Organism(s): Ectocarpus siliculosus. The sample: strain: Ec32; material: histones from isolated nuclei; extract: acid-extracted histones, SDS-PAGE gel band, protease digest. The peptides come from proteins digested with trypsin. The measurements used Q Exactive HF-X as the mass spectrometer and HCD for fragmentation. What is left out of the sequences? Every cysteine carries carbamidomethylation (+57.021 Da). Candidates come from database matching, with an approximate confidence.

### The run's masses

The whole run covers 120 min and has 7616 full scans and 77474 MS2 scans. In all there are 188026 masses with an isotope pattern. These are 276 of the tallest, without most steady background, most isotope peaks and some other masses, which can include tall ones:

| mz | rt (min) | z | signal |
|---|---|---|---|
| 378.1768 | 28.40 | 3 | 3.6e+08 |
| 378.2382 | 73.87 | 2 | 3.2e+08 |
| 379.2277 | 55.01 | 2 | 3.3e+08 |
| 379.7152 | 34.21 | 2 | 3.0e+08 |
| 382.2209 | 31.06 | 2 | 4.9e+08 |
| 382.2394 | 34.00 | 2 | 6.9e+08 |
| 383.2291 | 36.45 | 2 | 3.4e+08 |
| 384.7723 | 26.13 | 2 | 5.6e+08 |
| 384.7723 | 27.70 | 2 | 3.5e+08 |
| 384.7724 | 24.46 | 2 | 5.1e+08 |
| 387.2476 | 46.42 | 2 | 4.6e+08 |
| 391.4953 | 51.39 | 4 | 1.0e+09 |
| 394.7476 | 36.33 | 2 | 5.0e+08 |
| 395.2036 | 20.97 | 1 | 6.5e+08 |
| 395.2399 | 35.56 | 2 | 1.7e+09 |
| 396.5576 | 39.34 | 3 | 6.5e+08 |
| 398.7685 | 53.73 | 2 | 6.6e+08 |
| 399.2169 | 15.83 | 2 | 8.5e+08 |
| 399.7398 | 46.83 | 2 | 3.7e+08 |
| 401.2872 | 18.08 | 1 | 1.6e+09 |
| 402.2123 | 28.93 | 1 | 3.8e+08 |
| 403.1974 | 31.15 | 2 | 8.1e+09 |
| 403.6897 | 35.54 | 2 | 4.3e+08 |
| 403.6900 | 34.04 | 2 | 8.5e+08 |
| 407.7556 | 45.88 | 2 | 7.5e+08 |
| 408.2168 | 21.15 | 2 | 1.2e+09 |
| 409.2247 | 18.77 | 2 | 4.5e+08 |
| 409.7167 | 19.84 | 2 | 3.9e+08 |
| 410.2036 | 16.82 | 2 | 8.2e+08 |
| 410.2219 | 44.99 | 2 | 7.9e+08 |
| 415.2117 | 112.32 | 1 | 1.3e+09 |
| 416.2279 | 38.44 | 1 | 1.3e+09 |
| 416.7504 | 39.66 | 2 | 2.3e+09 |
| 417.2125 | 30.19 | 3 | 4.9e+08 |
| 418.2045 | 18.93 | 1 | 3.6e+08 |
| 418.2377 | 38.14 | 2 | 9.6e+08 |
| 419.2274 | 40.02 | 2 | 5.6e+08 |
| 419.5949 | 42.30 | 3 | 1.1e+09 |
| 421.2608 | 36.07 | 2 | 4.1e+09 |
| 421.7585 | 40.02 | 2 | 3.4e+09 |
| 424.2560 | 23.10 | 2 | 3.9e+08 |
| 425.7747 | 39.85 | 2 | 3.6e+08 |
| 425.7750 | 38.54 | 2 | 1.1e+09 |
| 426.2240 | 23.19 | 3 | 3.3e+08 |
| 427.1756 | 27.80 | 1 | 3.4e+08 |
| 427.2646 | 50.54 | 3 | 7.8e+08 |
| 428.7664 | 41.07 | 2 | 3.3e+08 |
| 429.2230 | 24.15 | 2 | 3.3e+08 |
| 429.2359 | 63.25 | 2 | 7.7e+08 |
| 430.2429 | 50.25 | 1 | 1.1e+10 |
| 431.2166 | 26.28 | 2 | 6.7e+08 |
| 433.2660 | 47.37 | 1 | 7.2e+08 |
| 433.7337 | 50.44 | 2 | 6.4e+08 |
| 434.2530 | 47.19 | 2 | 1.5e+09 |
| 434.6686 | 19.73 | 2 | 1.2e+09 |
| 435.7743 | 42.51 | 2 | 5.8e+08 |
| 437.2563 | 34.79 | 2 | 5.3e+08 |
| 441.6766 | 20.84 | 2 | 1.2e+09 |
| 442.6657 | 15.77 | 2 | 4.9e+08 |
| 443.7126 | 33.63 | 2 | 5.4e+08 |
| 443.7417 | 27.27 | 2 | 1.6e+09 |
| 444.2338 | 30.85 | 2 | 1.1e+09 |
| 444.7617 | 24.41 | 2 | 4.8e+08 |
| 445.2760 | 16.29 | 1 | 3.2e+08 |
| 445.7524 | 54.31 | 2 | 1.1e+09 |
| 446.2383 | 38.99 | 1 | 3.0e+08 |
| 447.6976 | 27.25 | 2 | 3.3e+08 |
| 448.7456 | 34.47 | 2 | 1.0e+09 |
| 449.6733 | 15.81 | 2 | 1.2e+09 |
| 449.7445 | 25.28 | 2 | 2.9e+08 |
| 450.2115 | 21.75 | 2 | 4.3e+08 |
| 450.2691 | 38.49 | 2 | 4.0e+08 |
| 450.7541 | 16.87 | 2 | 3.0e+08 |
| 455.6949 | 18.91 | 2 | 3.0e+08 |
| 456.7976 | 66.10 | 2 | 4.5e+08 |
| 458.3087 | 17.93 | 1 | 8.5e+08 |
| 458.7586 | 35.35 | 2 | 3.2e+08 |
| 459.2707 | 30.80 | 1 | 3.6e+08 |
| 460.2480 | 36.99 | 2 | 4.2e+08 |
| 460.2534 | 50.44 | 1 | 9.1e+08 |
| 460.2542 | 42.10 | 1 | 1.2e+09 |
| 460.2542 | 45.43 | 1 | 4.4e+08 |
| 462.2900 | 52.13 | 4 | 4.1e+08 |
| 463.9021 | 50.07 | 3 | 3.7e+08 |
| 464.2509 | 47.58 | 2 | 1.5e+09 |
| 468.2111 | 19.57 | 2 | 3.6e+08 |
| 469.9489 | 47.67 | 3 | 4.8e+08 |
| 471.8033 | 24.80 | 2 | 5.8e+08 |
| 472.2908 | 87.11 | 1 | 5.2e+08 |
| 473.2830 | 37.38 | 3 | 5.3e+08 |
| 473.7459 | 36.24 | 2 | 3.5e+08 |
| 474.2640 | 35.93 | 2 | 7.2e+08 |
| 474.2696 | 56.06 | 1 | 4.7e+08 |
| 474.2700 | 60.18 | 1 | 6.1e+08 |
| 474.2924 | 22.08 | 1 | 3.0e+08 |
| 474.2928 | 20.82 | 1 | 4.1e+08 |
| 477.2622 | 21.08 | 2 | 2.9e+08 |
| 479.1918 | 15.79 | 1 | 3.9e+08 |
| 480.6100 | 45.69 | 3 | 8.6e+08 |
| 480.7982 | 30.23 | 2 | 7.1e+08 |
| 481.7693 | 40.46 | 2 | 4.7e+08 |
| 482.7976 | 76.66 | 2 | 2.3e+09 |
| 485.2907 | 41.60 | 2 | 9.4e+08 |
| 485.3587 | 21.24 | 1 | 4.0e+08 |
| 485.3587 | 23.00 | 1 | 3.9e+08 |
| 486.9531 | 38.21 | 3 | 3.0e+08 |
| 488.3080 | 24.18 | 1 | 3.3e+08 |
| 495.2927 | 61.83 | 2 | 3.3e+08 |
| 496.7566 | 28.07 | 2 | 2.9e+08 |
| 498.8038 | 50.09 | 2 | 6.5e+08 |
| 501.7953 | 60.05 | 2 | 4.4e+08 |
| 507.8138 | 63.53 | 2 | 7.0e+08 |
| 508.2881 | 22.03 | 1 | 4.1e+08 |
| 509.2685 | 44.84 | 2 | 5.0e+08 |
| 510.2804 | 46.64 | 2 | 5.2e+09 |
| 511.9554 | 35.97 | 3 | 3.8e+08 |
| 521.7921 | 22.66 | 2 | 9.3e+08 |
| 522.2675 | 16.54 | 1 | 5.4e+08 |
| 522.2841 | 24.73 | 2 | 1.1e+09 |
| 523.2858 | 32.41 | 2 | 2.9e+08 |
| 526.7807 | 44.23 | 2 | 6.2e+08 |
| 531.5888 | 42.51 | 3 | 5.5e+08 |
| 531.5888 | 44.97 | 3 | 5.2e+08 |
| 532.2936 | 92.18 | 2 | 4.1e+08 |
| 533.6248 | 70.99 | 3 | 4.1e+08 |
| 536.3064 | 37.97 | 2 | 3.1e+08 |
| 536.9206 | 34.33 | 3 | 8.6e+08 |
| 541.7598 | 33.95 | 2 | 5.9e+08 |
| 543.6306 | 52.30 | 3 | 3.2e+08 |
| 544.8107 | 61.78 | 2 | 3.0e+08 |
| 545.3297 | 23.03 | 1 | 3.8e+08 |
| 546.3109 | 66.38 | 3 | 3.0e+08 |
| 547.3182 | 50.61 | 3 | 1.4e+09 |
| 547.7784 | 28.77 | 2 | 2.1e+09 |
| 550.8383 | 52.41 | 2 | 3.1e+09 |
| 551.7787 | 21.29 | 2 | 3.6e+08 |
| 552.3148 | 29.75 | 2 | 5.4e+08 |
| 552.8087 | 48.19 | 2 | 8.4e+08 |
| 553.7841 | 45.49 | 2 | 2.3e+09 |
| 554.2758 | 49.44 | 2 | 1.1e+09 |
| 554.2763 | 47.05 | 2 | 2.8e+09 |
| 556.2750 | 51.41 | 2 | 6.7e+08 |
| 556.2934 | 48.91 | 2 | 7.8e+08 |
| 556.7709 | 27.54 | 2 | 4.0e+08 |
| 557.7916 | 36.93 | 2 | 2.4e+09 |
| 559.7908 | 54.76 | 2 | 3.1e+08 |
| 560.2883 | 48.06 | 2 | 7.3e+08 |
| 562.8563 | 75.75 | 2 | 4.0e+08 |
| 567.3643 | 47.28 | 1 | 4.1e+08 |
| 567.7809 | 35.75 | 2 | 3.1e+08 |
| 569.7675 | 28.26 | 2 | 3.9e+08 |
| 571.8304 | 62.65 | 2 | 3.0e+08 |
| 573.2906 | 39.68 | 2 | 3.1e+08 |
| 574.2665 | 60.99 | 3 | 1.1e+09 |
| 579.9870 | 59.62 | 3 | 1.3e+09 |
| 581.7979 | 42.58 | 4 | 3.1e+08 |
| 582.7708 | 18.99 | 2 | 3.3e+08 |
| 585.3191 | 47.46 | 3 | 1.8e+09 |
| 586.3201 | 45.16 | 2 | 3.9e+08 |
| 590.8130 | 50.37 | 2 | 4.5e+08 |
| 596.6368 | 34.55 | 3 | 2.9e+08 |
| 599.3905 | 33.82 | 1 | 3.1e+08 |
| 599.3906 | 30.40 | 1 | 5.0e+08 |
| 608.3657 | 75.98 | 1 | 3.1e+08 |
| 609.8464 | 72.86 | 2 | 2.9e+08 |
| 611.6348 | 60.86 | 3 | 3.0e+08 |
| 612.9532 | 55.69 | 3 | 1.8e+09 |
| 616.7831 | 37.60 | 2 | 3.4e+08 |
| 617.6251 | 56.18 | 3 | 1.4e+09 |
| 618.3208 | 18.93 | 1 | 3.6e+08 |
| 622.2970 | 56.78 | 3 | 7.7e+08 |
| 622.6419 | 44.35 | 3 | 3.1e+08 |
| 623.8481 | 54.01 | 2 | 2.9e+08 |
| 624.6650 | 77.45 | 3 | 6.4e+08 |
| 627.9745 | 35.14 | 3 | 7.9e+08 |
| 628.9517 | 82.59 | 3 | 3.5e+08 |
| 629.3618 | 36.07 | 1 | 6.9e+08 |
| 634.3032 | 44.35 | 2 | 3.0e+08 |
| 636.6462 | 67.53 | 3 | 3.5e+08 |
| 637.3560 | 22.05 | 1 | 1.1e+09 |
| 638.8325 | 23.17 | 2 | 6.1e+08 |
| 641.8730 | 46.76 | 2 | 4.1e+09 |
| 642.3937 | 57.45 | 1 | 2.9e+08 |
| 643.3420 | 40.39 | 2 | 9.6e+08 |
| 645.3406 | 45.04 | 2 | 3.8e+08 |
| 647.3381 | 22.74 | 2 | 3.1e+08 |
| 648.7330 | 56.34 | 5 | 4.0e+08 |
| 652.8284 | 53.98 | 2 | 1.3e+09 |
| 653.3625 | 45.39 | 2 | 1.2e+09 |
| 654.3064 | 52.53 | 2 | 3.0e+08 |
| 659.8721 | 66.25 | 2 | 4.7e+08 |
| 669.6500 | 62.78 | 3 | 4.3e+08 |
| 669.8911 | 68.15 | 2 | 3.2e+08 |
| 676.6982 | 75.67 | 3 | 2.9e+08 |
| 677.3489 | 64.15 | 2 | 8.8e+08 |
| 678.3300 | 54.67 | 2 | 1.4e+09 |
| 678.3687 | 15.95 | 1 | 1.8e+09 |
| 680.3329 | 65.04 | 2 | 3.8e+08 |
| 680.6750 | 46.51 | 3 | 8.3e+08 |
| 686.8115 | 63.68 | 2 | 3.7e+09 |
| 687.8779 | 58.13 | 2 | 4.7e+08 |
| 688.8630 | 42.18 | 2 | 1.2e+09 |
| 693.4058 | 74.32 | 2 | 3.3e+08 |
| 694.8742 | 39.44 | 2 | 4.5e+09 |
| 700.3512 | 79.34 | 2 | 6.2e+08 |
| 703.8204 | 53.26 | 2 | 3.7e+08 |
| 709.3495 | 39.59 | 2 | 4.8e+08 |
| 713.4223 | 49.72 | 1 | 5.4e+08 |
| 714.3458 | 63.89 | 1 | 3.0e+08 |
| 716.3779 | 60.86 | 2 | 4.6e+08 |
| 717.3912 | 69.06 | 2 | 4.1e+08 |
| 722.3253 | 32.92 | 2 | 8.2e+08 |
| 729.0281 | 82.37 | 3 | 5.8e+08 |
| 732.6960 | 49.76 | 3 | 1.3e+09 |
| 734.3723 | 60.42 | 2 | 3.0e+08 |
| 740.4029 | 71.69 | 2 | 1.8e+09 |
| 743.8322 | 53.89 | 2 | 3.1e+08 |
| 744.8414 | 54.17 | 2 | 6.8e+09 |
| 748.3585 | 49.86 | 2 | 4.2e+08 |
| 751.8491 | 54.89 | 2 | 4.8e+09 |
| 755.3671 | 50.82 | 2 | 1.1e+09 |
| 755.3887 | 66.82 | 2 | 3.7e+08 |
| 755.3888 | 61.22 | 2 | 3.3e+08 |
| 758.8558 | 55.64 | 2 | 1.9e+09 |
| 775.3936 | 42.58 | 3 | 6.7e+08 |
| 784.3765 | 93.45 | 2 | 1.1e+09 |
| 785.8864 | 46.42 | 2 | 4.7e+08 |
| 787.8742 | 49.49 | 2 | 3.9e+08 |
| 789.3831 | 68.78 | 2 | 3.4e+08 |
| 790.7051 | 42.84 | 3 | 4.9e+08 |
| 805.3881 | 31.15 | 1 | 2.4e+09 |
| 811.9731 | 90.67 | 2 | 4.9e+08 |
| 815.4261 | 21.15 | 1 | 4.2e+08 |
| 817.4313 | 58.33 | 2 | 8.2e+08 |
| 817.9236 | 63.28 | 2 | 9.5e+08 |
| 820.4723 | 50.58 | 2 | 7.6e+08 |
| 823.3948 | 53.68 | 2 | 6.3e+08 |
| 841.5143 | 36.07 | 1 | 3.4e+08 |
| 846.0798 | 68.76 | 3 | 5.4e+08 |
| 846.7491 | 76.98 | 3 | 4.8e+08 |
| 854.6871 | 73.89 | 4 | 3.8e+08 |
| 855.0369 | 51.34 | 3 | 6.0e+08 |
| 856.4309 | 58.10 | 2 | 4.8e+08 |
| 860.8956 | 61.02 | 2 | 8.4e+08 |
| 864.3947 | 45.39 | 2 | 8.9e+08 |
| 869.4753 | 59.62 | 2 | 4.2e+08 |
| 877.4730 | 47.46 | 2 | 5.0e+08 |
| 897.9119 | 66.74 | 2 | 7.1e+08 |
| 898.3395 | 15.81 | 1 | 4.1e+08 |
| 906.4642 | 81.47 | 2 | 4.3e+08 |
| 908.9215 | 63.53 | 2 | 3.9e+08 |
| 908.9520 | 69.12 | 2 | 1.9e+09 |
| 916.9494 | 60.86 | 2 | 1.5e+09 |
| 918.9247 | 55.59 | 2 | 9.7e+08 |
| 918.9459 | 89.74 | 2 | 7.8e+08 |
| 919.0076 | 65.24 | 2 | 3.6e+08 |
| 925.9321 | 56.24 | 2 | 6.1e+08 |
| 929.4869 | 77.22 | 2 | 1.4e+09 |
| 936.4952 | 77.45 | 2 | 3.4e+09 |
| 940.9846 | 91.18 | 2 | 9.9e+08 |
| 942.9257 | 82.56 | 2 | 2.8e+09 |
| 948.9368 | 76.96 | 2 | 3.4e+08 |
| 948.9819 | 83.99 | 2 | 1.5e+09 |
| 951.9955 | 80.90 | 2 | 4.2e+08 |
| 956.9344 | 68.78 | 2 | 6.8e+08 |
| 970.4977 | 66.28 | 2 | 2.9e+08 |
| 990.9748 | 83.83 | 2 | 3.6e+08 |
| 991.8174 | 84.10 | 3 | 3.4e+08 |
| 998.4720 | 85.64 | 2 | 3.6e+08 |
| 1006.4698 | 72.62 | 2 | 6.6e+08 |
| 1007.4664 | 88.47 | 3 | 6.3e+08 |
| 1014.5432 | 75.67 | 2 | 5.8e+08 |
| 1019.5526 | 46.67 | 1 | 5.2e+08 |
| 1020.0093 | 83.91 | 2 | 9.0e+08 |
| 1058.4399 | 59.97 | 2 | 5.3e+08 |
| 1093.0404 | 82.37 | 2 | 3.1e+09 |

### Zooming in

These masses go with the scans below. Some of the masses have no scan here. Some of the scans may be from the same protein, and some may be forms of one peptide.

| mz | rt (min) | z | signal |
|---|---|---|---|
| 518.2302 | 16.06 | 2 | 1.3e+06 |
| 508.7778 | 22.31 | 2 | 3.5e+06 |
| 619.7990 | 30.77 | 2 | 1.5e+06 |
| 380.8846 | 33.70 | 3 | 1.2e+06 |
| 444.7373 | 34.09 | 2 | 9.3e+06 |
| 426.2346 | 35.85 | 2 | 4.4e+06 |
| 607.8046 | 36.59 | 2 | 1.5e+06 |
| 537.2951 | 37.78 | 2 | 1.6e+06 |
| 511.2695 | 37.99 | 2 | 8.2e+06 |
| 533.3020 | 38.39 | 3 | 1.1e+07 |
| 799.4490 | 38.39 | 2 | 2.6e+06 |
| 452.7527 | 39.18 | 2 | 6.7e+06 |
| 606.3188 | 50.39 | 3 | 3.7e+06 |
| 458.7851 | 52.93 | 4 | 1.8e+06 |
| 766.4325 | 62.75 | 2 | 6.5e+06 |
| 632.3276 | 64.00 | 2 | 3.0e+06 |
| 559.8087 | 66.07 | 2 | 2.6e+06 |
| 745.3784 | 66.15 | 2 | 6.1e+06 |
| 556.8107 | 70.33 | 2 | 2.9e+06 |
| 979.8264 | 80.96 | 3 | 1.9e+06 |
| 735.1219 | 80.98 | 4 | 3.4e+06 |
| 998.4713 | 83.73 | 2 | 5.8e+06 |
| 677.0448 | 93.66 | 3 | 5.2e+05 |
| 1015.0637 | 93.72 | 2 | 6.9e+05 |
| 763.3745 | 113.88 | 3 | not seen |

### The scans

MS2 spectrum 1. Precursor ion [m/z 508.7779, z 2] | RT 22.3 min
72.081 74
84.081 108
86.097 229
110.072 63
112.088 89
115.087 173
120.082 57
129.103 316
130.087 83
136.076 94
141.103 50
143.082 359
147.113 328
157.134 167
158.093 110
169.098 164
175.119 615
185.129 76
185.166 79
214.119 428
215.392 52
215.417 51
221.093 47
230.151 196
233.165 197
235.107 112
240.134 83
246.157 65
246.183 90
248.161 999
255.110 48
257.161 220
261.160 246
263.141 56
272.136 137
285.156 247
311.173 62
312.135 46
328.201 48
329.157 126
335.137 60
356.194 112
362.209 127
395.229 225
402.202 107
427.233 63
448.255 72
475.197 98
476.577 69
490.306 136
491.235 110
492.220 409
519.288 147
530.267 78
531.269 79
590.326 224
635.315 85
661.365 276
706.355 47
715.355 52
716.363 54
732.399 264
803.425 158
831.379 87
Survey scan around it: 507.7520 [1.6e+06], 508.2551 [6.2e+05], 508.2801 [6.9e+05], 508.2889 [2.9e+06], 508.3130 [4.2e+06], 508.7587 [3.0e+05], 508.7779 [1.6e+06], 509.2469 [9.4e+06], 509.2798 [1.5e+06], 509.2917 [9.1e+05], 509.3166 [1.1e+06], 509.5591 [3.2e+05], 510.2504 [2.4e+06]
Proposed sequence: AAAAAAAATTAR (confidence 99%)
From: thioredoxin-dependent peroxiredoxin (Esi_0281_0018, D8LK67)
Labelled peaks:
  175.119 y1
  214.119 b3
  143.082 b2
  661.365 y7
  732.399 y8
  285.156 b4
  590.326 y6
  257.161 a4
  115.087 a2
  519.288 y5
  356.194 b5
  158.093 y1-NH3
  112.088 imm R-NH3
  448.255 y4
  246.157 y2
  427.233 b6
  328.201 a5

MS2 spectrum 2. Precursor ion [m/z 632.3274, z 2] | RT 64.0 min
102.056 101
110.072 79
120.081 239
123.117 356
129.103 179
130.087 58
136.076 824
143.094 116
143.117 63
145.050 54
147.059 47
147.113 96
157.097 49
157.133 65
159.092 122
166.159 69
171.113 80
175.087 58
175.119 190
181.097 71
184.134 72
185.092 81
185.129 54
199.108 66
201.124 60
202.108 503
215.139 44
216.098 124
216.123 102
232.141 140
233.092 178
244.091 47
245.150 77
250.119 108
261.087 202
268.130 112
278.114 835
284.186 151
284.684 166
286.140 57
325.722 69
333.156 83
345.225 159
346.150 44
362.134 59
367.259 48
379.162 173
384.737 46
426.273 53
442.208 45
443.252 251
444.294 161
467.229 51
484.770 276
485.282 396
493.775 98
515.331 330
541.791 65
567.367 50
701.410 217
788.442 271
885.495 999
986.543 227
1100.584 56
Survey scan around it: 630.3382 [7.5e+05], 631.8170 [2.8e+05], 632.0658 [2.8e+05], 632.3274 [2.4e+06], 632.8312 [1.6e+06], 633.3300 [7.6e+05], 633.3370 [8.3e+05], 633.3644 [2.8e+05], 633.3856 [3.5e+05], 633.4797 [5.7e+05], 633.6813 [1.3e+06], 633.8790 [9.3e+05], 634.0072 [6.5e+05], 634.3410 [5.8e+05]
Proposed sequence: YNTPSWAVLGR (confidence 99%)
From: Mitochondrial TOM complex subunit, Tom40 homolog (Tom40, D7G486)
Labelled peaks:
  885.495 y8
  278.114 b2
  136.076 imm Y
  515.331 y5
  484.770 y9-H2O^2
  788.442 y7
  443.252 y8^2
  986.543 y9
  701.410 y6
  261.087 b2-NH3
  175.119 y1
  379.162 b3
  444.294 y4
  345.225 y3
  232.141 y2
  216.098 NT internal
  159.092 imm W
  268.130 TPS-H2O internal
  250.119 a2
  493.775 y9^2
  185.092 PS internal
  171.113 AV internal
  181.097 TP-H2O internal
  199.108 TP internal
  541.791 y10-H2O^2
  143.117 AV-CO internal
  362.134 b3-NH3
  286.140 TPS internal
  1100.584 y10
  157.097 PS-CO internal
  442.208 PSWA internal

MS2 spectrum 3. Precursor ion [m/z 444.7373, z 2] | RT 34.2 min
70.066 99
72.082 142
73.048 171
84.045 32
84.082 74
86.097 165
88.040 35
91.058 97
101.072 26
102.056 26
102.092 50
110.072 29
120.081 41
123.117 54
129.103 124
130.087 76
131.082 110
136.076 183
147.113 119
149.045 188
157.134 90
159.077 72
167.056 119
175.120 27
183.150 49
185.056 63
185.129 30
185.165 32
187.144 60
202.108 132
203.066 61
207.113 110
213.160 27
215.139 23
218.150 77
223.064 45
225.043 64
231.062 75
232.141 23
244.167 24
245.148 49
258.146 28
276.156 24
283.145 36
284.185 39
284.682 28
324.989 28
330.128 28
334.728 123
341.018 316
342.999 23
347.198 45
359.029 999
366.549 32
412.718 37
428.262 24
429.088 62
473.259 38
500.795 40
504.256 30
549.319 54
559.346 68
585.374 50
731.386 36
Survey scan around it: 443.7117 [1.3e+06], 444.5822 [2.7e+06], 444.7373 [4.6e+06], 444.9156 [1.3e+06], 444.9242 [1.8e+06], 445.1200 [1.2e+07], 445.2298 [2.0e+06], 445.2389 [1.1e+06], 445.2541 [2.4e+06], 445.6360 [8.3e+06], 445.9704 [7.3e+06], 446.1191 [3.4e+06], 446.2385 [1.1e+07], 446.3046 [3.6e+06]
Proposed sequence: DDVIVAEK (confidence 75%)
From: Large ribosomal subunit protein bL21m (Esi_0071_0005, D7G607), if the peptide is right
Labelled peaks:
  86.097 imm L/I
  72.082 imm V
  129.103 y1-H2O
  147.113 y1
  130.087 y1-NH3
  231.062 b2
  84.082 imm K-NH3
  559.346 y5
  203.066 a2
  88.040 a1
  84.045 imm E-H2O
  330.128 b3
  258.146 y2-H2O
  102.056 imm E
  276.156 y2

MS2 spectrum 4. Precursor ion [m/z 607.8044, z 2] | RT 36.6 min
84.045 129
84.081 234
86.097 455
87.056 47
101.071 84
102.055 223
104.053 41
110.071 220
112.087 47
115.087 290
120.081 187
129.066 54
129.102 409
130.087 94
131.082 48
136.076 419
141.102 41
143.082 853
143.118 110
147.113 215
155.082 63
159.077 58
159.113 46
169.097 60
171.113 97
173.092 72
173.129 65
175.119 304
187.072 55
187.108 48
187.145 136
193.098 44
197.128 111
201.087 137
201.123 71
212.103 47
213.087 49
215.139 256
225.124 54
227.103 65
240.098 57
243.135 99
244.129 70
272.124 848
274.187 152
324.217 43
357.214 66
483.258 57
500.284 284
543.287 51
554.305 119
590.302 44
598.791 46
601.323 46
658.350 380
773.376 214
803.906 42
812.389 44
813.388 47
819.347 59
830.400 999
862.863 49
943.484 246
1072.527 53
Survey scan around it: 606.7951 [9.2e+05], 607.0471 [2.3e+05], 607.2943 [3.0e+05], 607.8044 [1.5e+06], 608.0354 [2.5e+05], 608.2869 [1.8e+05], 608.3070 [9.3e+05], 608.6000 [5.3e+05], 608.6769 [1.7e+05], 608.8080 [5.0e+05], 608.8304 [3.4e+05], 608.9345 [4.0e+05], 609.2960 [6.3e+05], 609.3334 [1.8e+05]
Proposed sequence: AAEIGDGTPEVR (confidence 99%)
From: Uncharacterized protein (Esi_0339_0009, D7FY27)
Labelled peaks:
  830.400 y8
  143.082 b2
  272.124 b3
  86.097 imm L/I
  658.350 y6
  175.119 y1
  115.087 a2
  500.284 y4
  215.139 EI-CO internal
  943.484 y9
  102.055 imm E
  773.376 y7
  274.187 y2
  201.087 AE internal
  84.045 imm E-H2O
  143.118 IG-CO internal
  243.135 EI internal
  171.113 IG internal
  173.092 AE-CO internal
  244.129 a3
  227.103 PE internal
  159.077 GT internal
  483.258 y4-NH3
  225.124 EI-H2O internal
  1072.527 y10
  131.082 GT-CO internal
  112.087 imm R-NH3

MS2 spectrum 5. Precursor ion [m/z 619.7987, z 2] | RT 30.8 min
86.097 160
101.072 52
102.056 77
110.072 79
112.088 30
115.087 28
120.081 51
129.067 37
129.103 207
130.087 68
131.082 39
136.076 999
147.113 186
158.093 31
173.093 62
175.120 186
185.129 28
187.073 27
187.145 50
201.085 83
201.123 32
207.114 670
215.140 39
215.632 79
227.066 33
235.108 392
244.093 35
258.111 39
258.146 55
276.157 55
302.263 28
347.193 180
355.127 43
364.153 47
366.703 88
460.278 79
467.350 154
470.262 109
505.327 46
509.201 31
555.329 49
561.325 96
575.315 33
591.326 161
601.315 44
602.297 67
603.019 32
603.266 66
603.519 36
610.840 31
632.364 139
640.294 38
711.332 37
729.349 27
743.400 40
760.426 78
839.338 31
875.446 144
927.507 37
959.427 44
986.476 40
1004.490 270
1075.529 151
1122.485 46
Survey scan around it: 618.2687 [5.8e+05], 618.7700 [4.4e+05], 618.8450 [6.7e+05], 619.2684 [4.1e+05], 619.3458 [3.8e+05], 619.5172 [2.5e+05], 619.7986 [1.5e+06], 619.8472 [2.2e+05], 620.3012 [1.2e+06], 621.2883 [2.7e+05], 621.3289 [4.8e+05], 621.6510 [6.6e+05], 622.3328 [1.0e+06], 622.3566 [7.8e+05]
Proposed sequence: unassigned

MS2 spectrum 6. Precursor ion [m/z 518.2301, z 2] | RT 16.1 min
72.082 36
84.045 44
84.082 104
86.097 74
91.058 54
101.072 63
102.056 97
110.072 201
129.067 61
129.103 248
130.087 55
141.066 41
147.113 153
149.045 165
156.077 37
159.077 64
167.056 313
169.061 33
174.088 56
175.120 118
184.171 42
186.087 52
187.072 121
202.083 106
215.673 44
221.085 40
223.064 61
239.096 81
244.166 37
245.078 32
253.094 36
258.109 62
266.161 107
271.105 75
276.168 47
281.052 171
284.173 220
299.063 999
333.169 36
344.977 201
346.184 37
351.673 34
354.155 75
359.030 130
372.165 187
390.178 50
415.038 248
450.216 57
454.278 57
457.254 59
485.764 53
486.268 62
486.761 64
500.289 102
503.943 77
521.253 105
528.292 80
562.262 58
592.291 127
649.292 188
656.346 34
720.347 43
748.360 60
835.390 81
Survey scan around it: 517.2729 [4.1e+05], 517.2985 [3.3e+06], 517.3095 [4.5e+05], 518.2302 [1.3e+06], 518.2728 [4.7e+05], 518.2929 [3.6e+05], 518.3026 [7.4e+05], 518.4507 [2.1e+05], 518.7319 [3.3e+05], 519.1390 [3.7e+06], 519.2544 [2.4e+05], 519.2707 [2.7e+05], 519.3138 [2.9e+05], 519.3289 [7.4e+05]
Proposed sequence: ADEQAAQM[Oxidation]R (confidence 90%)
From: Mitochondrial TOM complex subunit, Tom40 homolog (Tom40, D7G486)
Labelled peaks:
  592.291 y5
  187.072 b2
  175.120 y1
  521.253 y4
  102.056 imm E
  528.292 y5-CH4SO
  159.077 a2
  101.072 imm Q
  457.254 y4-CH4SO
  450.216 y3
  84.045 imm E-H2O
  720.347 y6
  656.346 y6-CH4SO
  169.061 b2-H2O

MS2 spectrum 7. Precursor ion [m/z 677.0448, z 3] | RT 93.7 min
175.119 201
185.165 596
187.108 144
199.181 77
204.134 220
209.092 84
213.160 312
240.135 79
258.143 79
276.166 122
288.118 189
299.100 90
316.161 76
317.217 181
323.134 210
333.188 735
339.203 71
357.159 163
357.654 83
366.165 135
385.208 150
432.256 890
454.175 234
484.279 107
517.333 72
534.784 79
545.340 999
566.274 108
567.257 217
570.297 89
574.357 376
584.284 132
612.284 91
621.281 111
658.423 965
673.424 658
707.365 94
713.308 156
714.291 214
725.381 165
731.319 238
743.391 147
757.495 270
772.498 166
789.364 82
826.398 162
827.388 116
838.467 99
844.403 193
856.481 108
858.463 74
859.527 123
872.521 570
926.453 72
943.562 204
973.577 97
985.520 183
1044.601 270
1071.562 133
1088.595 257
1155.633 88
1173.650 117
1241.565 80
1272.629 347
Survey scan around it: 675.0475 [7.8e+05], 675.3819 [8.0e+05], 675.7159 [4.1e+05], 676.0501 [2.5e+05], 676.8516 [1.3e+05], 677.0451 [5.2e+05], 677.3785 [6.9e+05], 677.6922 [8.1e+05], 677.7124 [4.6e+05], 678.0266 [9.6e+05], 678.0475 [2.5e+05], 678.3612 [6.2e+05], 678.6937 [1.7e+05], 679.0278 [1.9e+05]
Proposed sequence: LVGDVGTTLETADVLLVGTR (confidence 99%)
From: Large ribosomal subunit protein bL21m (Esi_0071_0005, D7G607)
Labelled peaks:
  545.340 y5
  658.423 y6
  432.256 y4
  333.188 y3
  185.165 a2
  872.521 y8
  1272.629 b13
  213.160 b2
  757.495 y7
  1044.601 y10
  943.562 y9
  175.119 y1
  288.118 TAD internal
  985.520 b10
  725.381 b8-H2O
  385.208 b4
  743.391 b8
  276.166 y2
  1173.650 y11
  856.481 b9
  484.279 b5
  838.467 b9-H2O
  1155.633 y11-H2O
  258.143 VGT internal
  240.135 VGT-H2O internal
  316.161 y3-NH3
Looks chimeric with: QPGGMLM[Oxidation]LVDNSVVGSIIGK (3+), giving y2 204.134, y3 317.217, y5 517.333, y6 574.357, b6 584.284, y7 673.424, b7 731.319, y8 772.498, b8 844.403, y9 859.527, y11 1088.595

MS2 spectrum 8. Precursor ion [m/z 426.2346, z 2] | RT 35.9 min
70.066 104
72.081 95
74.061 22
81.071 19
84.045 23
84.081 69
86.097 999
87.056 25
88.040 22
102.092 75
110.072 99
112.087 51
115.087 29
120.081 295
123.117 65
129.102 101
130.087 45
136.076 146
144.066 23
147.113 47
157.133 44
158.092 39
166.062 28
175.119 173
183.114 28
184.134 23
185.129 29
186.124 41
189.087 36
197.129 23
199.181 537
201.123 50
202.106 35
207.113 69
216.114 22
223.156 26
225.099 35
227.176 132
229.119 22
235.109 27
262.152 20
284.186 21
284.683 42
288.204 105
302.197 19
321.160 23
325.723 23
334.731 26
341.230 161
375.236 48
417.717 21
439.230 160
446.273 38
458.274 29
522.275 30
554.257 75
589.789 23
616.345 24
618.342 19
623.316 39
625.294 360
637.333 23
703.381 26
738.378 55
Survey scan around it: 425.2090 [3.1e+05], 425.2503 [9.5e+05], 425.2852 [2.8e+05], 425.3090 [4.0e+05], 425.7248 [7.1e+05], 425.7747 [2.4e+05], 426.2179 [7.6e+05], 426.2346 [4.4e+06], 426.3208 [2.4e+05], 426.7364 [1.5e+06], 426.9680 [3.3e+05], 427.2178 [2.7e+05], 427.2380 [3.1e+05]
Proposed sequence: LLADTYR (confidence 98%)
From: thioredoxin-dependent peroxiredoxin (Esi_0281_0018, D8LK67)
Labelled peaks:
  86.097 imm L/I
  199.181 a2
  625.294 y5
  175.119 y1
  439.230 y3
  136.076 imm Y
  227.176 b2
  554.257 y4
  738.378 y6
  112.087 imm R-NH3
  157.133 LA-CO internal
  158.092 y1-NH3
  185.129 LA internal
  321.160 y2-NH3
  74.061 imm T
  88.040 imm D

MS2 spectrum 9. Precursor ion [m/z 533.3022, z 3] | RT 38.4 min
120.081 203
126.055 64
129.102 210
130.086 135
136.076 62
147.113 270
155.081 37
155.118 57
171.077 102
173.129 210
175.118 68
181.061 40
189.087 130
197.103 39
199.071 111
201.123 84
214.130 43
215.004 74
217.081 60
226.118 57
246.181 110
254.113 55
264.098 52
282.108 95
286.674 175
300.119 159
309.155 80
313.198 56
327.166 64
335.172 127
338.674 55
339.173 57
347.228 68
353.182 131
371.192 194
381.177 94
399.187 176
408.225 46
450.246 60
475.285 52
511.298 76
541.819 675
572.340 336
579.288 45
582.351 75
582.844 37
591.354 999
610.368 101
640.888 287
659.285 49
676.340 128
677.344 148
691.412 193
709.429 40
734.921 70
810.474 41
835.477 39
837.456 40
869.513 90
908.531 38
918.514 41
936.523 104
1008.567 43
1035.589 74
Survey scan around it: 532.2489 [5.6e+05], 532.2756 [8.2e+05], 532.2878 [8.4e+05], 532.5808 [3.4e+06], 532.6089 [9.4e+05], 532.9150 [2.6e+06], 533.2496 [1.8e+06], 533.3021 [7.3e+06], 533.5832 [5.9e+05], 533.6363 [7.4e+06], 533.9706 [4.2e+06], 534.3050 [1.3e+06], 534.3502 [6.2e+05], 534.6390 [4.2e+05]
Proposed sequence: ESTVVGRPTVPGATVK (confidence 99%)
From: Large ribosomal subunit protein bL21m (Esi_0071_0005, D7G607)
Labelled peaks:
  591.354 y12^2
  541.819 y11^2
  572.340 y6
  640.888 y13^2
  147.113 y1
  129.102 y1-H2O
  691.412 y14^2
  399.187 b4-H2O
  286.674 y6^2
  300.119 b3-H2O
  130.086 y1-NH3
  189.087 a2
  199.071 b2-H2O
  246.181 y2
  869.513 y9
  201.123 y4-NH3^2
  582.351 y12-H2O^2
  734.921 y15^2
  347.228 y3
  327.166 PGAT internal
  217.081 b2
  226.118 PGA internal
  313.198 VGR internal
  475.285 y5
  214.130 GR internal
  582.844 y12-NH3^2
  155.081 PG internal
Looks chimeric with: KM[Oxidation]GPGGDFNPEFQR (3+), giving y1 175.118, y3 450.246, y4 579.288, b7 659.285, y5 676.340

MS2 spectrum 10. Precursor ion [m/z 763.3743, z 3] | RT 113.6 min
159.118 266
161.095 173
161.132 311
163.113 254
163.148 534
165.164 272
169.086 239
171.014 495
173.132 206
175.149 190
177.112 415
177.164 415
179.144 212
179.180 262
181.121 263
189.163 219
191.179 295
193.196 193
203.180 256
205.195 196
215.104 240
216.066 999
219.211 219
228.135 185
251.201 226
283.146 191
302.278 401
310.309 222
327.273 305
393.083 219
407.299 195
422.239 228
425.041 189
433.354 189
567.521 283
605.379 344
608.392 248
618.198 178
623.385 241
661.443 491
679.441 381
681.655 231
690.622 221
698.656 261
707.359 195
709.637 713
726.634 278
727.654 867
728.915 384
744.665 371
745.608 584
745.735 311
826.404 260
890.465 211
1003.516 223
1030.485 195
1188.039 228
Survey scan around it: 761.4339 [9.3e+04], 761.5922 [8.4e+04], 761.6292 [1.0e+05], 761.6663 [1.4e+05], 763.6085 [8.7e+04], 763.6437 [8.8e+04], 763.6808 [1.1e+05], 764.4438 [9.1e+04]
Proposed sequence: unidentified

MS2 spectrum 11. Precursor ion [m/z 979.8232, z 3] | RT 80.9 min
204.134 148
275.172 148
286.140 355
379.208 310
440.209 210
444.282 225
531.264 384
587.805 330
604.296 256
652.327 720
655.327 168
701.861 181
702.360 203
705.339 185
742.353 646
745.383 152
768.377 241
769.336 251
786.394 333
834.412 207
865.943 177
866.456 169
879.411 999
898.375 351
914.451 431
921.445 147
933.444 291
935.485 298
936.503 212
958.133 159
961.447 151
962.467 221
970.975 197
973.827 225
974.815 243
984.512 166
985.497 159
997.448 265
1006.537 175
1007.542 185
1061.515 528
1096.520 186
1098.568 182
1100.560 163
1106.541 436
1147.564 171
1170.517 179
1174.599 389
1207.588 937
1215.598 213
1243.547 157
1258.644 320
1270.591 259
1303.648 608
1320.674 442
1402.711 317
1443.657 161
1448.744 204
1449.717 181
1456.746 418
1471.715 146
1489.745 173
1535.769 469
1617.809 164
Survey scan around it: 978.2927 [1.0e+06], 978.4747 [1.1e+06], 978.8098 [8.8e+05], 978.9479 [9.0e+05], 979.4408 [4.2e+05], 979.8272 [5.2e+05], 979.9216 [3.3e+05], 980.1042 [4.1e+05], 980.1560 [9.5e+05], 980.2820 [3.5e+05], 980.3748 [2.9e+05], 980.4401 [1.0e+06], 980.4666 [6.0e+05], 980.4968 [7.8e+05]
Proposed sequence: RPAQFADQFLEVSQLTQVHSFEGFR (confidence 99%)
From: Mitochondrial TOM complex subunit, Tom40 homolog (Tom40, D7G486)
Labelled peaks:
  879.411 y7
  1207.588 y10
  652.327 b11^2
  742.353 y6
  1303.648 b11
  1061.515 b9
  1535.769 y13
  1320.674 y11
  1106.541 y9
  914.451 b8
  1174.599 b10
  531.264 b9^2
  786.394 b7
  587.805 b10^2
  1402.711 b12
  379.208 y3
  604.296 y10^2
  768.377 y13^2
  973.827 prec-H2O^3
  440.209 y7^2
  1448.744 y12
  702.360 b12^2 13C
  1098.568 b19^2
  701.861 b12^2
  865.943 b15^2
  1489.745 b13
  655.327 y5
  1617.809 b14
  745.383 b13^2
  961.447 y8-NH3
  1471.715 b13-H2O
Looks chimeric with: EGVITVEEGRGLEDELDVVEGM[Oxidation]QFDR (3+), giving b3 286.140, y6 769.336, y7 898.375, y8 997.448

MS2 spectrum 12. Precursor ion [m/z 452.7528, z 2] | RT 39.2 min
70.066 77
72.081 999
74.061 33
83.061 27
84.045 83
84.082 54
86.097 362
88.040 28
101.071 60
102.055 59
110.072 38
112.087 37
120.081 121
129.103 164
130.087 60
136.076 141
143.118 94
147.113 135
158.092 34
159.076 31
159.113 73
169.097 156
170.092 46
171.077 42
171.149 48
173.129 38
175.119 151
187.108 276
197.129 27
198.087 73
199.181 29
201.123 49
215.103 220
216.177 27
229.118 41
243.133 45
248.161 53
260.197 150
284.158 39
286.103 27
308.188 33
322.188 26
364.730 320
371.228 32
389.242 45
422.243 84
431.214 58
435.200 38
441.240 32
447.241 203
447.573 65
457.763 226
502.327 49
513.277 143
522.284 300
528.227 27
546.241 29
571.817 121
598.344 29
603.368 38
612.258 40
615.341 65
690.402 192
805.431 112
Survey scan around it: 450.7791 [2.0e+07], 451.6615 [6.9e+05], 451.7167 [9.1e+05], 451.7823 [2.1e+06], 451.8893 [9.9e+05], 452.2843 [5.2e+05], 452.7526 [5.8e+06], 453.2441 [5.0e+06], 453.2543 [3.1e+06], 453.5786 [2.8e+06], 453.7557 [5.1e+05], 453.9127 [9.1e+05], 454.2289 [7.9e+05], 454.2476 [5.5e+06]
Proposed sequence: VDSTLELK (confidence 99%)
From: Mitochondrial TOM complex subunit, Tom40 homolog (Tom40, D7G486)
Labelled peaks:
  72.081 imm V
  86.097 imm L/I
  187.108 a2
  215.103 b2
  690.402 y6
  129.103 y1-H2O
  260.197 y2
  147.113 y1
  805.431 y7
  84.045 imm E-H2O
  130.087 y1-NH3
  102.055 imm E
  431.214 STLE internal
  84.082 imm K-NH3
  502.327 y4
  389.242 y3
  243.133 LE internal
  603.368 y5
  74.061 imm T
  371.228 y3-H2O
  88.040 imm D

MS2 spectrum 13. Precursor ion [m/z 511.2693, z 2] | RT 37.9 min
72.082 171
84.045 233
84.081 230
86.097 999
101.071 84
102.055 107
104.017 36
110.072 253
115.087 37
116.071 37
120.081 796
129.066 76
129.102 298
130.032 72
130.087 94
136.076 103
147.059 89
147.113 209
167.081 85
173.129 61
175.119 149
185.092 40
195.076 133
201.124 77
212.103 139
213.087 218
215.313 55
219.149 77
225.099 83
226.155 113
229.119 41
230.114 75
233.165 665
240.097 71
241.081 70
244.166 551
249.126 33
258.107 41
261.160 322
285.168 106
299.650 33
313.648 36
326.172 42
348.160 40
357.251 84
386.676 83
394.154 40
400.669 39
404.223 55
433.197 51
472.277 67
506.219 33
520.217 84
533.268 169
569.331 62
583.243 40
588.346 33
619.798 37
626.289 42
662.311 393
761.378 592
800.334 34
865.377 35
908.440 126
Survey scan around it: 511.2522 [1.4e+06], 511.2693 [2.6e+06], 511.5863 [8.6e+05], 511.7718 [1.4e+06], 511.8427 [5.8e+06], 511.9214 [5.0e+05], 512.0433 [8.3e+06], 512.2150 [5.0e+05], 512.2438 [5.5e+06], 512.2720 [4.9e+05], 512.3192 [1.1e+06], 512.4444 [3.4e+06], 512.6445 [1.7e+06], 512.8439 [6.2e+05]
Proposed sequence: LFVEEQTR (confidence 99%)
From: Large ribosomal subunit protein bL21m (Esi_0071_0005, D7G607)
Labelled peaks:
  86.097 imm L/I
  120.081 imm F
  233.165 a2
  761.378 y6
  662.311 y5
  261.160 b2
  84.045 imm E-H2O
  72.082 imm V
  533.268 y4
  175.119 y1
  212.103 QT-H2O internal
  908.440 y7
  102.055 imm E
  101.071 imm Q
  201.124 VE-CO internal
  230.114 QT internal
  240.097 EQ-H2O internal
  404.223 y3
  229.119 VE internal
  258.107 EQ internal

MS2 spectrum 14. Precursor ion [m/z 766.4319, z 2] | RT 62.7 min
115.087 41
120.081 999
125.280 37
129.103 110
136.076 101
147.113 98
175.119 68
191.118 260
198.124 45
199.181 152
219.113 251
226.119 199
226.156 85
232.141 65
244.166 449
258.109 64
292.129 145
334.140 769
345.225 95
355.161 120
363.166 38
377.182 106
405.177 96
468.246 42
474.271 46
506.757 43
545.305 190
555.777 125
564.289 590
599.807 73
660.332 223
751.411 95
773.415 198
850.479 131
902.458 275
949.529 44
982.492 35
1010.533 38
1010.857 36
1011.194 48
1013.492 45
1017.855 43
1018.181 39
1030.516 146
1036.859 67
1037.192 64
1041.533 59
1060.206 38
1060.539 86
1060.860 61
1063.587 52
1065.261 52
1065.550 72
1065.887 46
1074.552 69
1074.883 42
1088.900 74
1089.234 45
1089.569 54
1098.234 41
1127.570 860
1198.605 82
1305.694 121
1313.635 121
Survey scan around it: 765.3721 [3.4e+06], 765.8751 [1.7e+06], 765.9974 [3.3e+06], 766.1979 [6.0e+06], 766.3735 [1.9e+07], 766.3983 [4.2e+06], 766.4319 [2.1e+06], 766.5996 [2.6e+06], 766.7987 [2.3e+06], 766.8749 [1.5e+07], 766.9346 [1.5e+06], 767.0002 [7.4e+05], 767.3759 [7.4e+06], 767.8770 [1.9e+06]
Proposed sequence: LIGGGANVVTAQYLR (confidence 90%)
From: Mitochondrial TOM complex subunit, Tom40 homolog (Tom40, D7G486)
Labelled peaks:
  199.181 a2
  850.479 y7
  1305.694 y13
  136.076 imm Y
  751.411 y6
  175.119 y1
  1063.587 y9
Looks chimeric with: FADAPQEIDAELGR (2+), giving b2 219.113, y2 232.141, b3 334.140, y3 345.225, b4 405.177, y4 474.271, y5 545.305, y6 660.332, y7 773.415, y8 902.458, y9 1030.516, y10 1127.570, y11 1198.605, y12 1313.635

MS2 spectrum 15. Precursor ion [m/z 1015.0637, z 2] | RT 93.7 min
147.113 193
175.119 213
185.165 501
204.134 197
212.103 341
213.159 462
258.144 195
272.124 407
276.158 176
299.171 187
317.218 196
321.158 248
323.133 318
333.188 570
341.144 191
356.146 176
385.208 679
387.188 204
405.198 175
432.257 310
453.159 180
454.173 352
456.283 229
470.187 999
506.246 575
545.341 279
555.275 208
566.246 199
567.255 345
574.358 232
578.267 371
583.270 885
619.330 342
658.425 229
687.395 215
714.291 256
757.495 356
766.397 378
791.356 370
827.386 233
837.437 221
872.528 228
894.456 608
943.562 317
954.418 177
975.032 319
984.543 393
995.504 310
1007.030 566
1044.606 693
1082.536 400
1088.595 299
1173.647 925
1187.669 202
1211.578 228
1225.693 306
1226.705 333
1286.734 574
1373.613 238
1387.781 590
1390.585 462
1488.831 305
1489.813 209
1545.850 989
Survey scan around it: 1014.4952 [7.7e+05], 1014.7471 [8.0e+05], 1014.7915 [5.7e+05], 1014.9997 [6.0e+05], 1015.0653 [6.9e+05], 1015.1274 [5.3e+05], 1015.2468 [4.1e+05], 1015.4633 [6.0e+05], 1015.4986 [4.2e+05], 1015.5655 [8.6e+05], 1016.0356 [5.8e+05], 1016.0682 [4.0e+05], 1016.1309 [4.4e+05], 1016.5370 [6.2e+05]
The same neutral mass as scan 7, at another charge and at about the same time. The peaks in common include that scan's y4, y5, y6, y7, y8, y9, y10 and y11.
Proposed sequence: LVGDVGTTLETADVLLVGTR (confidence 99%)
From: Large ribosomal subunit protein bL21m (Esi_0071_0005, D7G607)
Labelled peaks:
  1545.850 y15
  1173.647 y11
  1044.606 y10
  385.208 b4
  1387.781 y13
  1286.734 y12
  333.188 y3
  185.165 a2
  213.159 b2
  272.124 VGD internal
  757.495 y7
  943.562 y9
  432.257 y4
  1488.831 y14
  545.341 y5
  658.425 y6
  872.528 y8
  175.119 y1
  387.188 TADV internal
  258.144 VGT internal
Looks chimeric with: QPGGMLM[Oxidation]LVDNSVVGSIIGK (2+), giving y1 147.113, y2 204.134, y3 317.218, y6 574.358, y11 1088.595, y12 1187.669

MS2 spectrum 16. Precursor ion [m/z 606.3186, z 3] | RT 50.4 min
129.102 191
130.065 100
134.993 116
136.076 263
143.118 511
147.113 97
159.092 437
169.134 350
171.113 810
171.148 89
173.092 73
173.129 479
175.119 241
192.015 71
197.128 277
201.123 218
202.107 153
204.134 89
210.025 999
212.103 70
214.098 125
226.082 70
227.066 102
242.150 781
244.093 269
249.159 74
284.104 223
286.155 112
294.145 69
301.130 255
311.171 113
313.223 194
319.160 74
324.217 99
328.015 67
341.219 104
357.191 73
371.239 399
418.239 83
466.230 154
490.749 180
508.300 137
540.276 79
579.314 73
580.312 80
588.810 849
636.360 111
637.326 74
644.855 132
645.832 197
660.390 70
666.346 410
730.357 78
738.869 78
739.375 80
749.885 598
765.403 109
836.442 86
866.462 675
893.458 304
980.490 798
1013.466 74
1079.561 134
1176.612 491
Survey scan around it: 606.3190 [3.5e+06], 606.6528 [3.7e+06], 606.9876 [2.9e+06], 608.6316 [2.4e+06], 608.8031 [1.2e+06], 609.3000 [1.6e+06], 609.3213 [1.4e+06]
Proposed sequence: VAAVWNPVSGAEQHPVR (confidence 99%)
From: thioredoxin-dependent peroxiredoxin (Esi_0281_0018, D8LK67)
Labelled peaks:
  588.810 y11^2
  171.113 b2
  980.490 y9
  242.150 b3
  143.118 a2
  1176.612 y11
  159.092 imm W
  371.239 y3
  169.134 PV-CO internal
  893.458 y8
  197.128 PV internal
  301.130 WN internal
  175.119 y1
  645.832 y12^2
  313.223 a4
  490.749 y9^2
  508.300 y4
  1079.561 y10
  311.171 NPV internal
  286.155 VW internal
  636.360 y5
  765.403 y6
  341.219 b4
  836.442 y7
  739.375 y13^2 13C
  738.869 y13^2
  730.357 y13-NH3^2
  357.191 AVW internal
  212.103 NP internal

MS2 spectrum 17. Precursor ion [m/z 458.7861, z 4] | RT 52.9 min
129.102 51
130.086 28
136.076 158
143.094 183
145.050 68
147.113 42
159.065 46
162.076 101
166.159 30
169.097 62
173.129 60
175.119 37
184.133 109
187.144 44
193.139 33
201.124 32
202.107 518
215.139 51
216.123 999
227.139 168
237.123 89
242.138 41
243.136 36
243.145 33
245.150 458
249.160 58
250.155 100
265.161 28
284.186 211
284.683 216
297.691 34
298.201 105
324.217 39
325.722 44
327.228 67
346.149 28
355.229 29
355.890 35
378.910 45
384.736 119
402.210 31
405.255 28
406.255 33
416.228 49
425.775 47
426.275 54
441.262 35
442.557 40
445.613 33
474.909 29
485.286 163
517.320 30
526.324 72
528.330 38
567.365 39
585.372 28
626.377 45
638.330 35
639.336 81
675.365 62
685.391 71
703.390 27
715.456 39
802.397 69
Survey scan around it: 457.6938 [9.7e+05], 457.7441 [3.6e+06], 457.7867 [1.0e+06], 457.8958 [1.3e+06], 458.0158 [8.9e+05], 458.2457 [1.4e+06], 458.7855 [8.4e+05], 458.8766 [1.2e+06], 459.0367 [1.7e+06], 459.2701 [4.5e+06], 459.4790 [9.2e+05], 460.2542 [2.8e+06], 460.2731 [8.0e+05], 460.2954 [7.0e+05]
Proposed sequence: no reliable match

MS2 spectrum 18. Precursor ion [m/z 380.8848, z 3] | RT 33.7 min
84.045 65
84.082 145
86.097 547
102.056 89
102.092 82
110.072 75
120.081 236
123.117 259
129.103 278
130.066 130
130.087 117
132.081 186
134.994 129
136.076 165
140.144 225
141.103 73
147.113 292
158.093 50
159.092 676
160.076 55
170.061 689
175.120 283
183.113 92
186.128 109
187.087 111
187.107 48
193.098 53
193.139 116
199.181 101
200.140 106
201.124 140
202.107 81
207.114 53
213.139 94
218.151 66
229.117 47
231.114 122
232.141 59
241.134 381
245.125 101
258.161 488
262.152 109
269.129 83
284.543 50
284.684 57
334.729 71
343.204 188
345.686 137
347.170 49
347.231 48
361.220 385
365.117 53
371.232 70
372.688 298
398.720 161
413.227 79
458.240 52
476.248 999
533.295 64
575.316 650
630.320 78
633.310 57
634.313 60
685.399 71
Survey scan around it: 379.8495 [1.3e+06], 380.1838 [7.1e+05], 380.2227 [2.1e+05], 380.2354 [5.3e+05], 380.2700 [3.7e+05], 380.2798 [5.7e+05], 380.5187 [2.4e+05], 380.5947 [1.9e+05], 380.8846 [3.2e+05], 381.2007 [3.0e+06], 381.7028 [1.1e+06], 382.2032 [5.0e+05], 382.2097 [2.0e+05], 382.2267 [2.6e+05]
Proposed sequence: NLVEPLKDGR (confidence 40%)
From: Uncharacterized protein (Esi_0339_0009, D7FY27), if the peptide is right
Labelled peaks:
  86.097 imm L/I
  175.120 y1
  343.204 y6^2
  398.720 y7-H2O^2
  84.082 imm K-NH3
  200.140 a2
  102.056 imm E
  685.399 y6
  84.045 imm E-H2O
  232.141 y2
  458.240 y4-NH3
  158.093 y1-NH3
  347.170 y3

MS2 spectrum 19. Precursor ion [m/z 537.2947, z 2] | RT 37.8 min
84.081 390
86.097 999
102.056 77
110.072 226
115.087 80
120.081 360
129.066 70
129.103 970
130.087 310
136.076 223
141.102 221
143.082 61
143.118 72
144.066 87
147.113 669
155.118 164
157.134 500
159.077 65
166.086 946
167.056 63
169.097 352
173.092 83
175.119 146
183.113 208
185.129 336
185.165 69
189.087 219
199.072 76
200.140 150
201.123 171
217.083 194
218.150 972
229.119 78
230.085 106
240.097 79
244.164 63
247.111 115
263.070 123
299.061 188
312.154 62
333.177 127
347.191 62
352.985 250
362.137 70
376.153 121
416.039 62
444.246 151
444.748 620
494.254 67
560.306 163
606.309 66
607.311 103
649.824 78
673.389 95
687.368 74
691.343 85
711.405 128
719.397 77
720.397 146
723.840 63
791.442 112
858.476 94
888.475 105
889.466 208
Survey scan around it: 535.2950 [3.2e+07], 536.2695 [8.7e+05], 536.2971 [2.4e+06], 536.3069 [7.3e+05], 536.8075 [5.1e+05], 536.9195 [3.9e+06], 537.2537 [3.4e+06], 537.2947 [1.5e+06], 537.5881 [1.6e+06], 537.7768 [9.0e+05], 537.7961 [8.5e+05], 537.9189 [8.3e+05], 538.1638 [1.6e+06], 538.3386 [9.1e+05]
Proposed sequence: LASELGGVAEK (confidence 85%) or LASELGGVEAK (confidence 10%)
Two adjacent residues could be the other way round.
From: Uncharacterized protein (Esi_0339_0009, D7FY27)
Labelled peaks (first sequence):
  86.097 imm L/I
  129.103 y1-H2O
  147.113 y1
  157.134 a2
  84.081 imm K-NH3
  185.129 b2
  130.087 y1-NH3
  889.466 y9
  560.306 y6
  673.389 y7
  102.056 imm E
  244.164 a3
  347.191 y3

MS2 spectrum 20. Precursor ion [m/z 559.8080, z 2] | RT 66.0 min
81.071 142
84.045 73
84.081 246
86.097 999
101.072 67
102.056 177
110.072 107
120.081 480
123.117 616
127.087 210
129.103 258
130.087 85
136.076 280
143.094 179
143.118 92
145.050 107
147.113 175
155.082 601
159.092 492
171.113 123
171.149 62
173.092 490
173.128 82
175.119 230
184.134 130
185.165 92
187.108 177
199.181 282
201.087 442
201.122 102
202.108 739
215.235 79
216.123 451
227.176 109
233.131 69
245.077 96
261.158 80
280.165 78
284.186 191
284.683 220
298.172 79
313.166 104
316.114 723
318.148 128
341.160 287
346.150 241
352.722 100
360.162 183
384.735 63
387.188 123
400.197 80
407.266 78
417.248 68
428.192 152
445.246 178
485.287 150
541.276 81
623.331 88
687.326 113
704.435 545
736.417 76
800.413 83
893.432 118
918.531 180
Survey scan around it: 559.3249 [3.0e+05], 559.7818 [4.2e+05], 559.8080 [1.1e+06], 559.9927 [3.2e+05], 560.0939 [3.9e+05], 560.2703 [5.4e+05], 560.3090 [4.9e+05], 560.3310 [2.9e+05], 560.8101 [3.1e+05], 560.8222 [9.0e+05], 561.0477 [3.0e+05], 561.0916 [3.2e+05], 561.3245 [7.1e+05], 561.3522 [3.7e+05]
Proposed sequence: AEDVPSLFIK (confidence 99%)
From: Similar to CG7697-PA (CSTF64, D8LMG1)
Labelled peaks:
  86.097 imm L/I
  316.114 b3
  704.435 y6
  173.092 a2
  120.081 imm F
  201.087 b2
  129.103 y1-H2O
  84.081 imm K-NH3
  918.531 y8
  445.246 PSLF internal
  102.056 imm E
  147.113 y1
  352.722 y6^2
  130.087 y1-NH3
  407.266 y3
  84.045 imm E-H2O

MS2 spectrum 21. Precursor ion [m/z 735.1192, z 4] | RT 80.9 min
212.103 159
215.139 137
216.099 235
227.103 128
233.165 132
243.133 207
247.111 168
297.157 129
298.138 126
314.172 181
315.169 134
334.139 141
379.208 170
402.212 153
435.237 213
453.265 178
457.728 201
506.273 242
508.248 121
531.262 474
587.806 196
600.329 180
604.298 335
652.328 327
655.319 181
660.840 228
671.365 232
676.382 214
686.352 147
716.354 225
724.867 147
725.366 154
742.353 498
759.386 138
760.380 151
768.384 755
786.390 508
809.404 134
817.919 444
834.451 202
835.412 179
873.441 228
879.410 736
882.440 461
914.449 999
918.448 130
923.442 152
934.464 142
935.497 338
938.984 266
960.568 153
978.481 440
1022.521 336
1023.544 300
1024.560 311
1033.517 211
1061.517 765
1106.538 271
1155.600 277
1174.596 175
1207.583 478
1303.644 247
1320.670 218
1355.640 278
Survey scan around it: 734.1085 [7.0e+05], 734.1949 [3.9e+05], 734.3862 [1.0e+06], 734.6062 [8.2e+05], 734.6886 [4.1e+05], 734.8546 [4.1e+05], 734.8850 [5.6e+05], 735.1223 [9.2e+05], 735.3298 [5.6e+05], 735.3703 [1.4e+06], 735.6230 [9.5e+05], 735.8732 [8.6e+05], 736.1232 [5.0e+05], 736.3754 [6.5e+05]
Same neutral mass as scan 11, at another charge and at about the same time. Shared peaks include scan 11's y5, y6, y7, y9, y10, y10^2, y11 and y13^2.
Proposed sequence: RPAQFADQFLEVSQLTQVHSFEGFR (confidence 99%)
From: Mitochondrial TOM complex subunit, Tom40 homolog (Tom40, D7G486)
Labelled peaks:
  914.449 b8
  1061.517 b9
  768.384 y13^2
  879.410 y7
  786.390 b7
  742.353 y6
  1207.583 y10
  531.262 b9^2
  882.440 y15^2
  817.919 y14^2
  978.481 y8
  604.298 y10^2
  652.328 b11^2
  1106.538 y9
  938.984 y16^2
  1303.644 b11
  216.099 SQ internal
  671.365 b6
  660.840 y11^2
  873.441 y15-H2O^2
  716.354 y12-NH3^2
  1320.670 y11
  1033.517 a9
  243.133 LE internal
  457.728 b8^2
  587.806 b10^2
  655.319 y5
  600.329 b5
  1174.596 b10
  379.208 y3
  725.366 y12^2 13C
  724.867 y12^2
  334.139 FAD internal
  759.386 y13-H2O^2
  215.139 LT internal
  315.169 VSQ internal
  809.404 b14^2
  297.157 PAQ internal
  508.248 y4

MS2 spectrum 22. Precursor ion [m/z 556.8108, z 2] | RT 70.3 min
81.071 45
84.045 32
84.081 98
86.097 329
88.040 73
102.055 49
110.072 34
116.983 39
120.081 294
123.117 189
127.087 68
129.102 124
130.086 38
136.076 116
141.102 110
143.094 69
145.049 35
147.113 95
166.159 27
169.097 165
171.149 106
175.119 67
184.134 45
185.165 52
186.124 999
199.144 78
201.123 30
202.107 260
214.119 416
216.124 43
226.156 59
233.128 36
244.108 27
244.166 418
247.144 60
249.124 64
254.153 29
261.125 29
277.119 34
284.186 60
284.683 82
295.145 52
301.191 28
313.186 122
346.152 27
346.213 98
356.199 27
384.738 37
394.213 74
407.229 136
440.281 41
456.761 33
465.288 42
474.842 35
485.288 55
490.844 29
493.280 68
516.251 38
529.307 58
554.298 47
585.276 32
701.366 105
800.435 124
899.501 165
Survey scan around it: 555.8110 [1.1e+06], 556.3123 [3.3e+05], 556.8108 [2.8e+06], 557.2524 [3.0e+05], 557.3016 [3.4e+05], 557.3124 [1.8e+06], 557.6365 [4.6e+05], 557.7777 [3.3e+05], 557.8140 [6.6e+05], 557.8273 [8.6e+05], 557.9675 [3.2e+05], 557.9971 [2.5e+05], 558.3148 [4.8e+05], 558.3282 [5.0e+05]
Proposed sequence: NVVVFFYPK (confidence 99%)
From: thioredoxin-dependent peroxiredoxin (Esi_0281_0018, D8LK67)
Labelled peaks:
  186.124 a2
  244.166 y2
  214.119 b2
  120.081 imm F
  899.501 y7
  407.229 y3
  800.435 y6
  129.102 y1-H2O
  313.186 b3
  136.076 imm Y
  171.149 VV-CO internal
  701.366 y5
  84.081 imm K-NH3
  346.213 VVF internal
  147.113 y1
  199.144 VV internal
  394.213 VFF internal
  493.280 VVFF internal
  247.144 VF internal
  226.156 y2-H2O
  295.145 FF internal
  554.298 y4
  130.086 y1-NH3
  233.128 YP-CO internal
  261.125 YP internal

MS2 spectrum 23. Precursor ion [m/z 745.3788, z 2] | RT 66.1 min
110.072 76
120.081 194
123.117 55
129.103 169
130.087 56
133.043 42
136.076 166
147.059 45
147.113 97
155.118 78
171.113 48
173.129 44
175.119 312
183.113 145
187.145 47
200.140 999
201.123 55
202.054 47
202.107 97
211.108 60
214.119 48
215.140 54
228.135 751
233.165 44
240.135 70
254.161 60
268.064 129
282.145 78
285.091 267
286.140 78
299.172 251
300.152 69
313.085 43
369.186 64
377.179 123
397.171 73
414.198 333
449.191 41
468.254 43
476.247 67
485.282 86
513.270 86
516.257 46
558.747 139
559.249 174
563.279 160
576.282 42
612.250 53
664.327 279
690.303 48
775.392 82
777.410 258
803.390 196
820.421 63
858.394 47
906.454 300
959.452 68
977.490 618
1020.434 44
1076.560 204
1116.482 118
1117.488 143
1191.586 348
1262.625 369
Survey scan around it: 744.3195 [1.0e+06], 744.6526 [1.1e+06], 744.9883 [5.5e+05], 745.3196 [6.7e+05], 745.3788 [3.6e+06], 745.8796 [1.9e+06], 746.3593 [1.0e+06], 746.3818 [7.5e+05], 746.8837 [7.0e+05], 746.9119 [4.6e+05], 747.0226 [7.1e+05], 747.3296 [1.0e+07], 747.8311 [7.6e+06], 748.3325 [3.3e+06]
Proposed sequence: no peptide assigned

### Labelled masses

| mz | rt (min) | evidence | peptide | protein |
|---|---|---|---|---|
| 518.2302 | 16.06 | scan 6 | ADEQAAQM[Oxidation]R | Tom40 |
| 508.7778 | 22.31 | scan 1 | AAAAAAAATTAR | thioredoxin-dependent peroxiredoxin (D8LK67) |
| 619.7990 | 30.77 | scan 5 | unlabelled | - |
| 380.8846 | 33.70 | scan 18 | NLVEPLKDGR (only a guess) | Uncharacterized protein (D7FY27), if the peptide is right |
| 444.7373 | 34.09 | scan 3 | DDVIVAEK (uncertain) | Large ribosomal subunit protein bL21m (D7G607), if the peptide is right |
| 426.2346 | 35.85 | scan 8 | LLADTYR | thioredoxin-dependent peroxiredoxin (D8LK67) |
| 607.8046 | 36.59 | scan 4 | AAEIGDGTPEVR | Uncharacterized protein (D7FY27) |
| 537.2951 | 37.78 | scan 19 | LASELGGVAEK | Uncharacterized protein (D7FY27) |
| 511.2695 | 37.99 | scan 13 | LFVEEQTR | Large ribosomal subunit protein bL21m (D7G607) |
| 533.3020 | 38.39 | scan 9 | ESTVVGRPTVPGATVK | Large ribosomal subunit protein bL21m (D7G607) |
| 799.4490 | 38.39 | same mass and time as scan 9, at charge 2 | ESTVVGRPTVPGATVK | Large ribosomal subunit protein bL21m (D7G607) |
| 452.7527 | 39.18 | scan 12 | VDSTLELK | Tom40 |
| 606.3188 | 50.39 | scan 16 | VAAVWNPVSGAEQHPVR | thioredoxin-dependent peroxiredoxin (D8LK67) |
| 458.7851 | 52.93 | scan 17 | unlabelled | - |
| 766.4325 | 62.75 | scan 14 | LIGGGANVVTAQYLR | Tom40 |
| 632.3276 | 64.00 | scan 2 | YNTPSWAVLGR | Tom40 |
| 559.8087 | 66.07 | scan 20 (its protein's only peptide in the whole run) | AEDVPSLFIK | CSTF64 (rests on one peptide) |
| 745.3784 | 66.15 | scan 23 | unlabelled | - |
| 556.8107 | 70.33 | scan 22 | NVVVFFYPK | thioredoxin-dependent peroxiredoxin (D8LK67) |
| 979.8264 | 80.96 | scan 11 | RPAQFADQFLEVSQLTQVHSFEGFR | Tom40 |
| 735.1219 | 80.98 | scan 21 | RPAQFADQFLEVSQLTQVHSFEGFR | Tom40 |
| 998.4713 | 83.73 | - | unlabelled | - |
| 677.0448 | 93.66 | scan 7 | LVGDVGTTLETADVLLVGTR | Large ribosomal subunit protein bL21m (D7G607) |
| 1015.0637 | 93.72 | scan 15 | LVGDVGTTLETADVLLVGTR | Large ribosomal subunit protein bL21m (D7G607) |
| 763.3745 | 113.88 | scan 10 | unlabelled | - |

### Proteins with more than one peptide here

- Scans 1, 8, 16 and 22: 4 peptides of thioredoxin-dependent peroxiredoxin (Esi_0281_0018, D8LK67). These scans cover residues 42-53, 114-122, 173-179 and 207-223 of its 233 residues.
- Scans 2, 6, 11, 12, 14 and 21: 5 peptides of Mitochondrial TOM complex subunit, Tom40 homolog (Tom40, D7G486). These scans cover residues 156-164, 169-193, 330-355 and 401-408 of its 442 residues.
- Scans 4 and 19: 2 peptides of Uncharacterized protein (Esi_0339_0009, D7FY27). These scans cover residues 218-228 and 518-529 of its 582 residues. Scan 18 may belong here too.
- Scans 7, 9, 13 and 15: 3 peptides of Large ribosomal subunit protein bL21m (Esi_0071_0005, D7G607). These scans cover residues 198-241 of its 276 residues. Scan 3 may belong here too.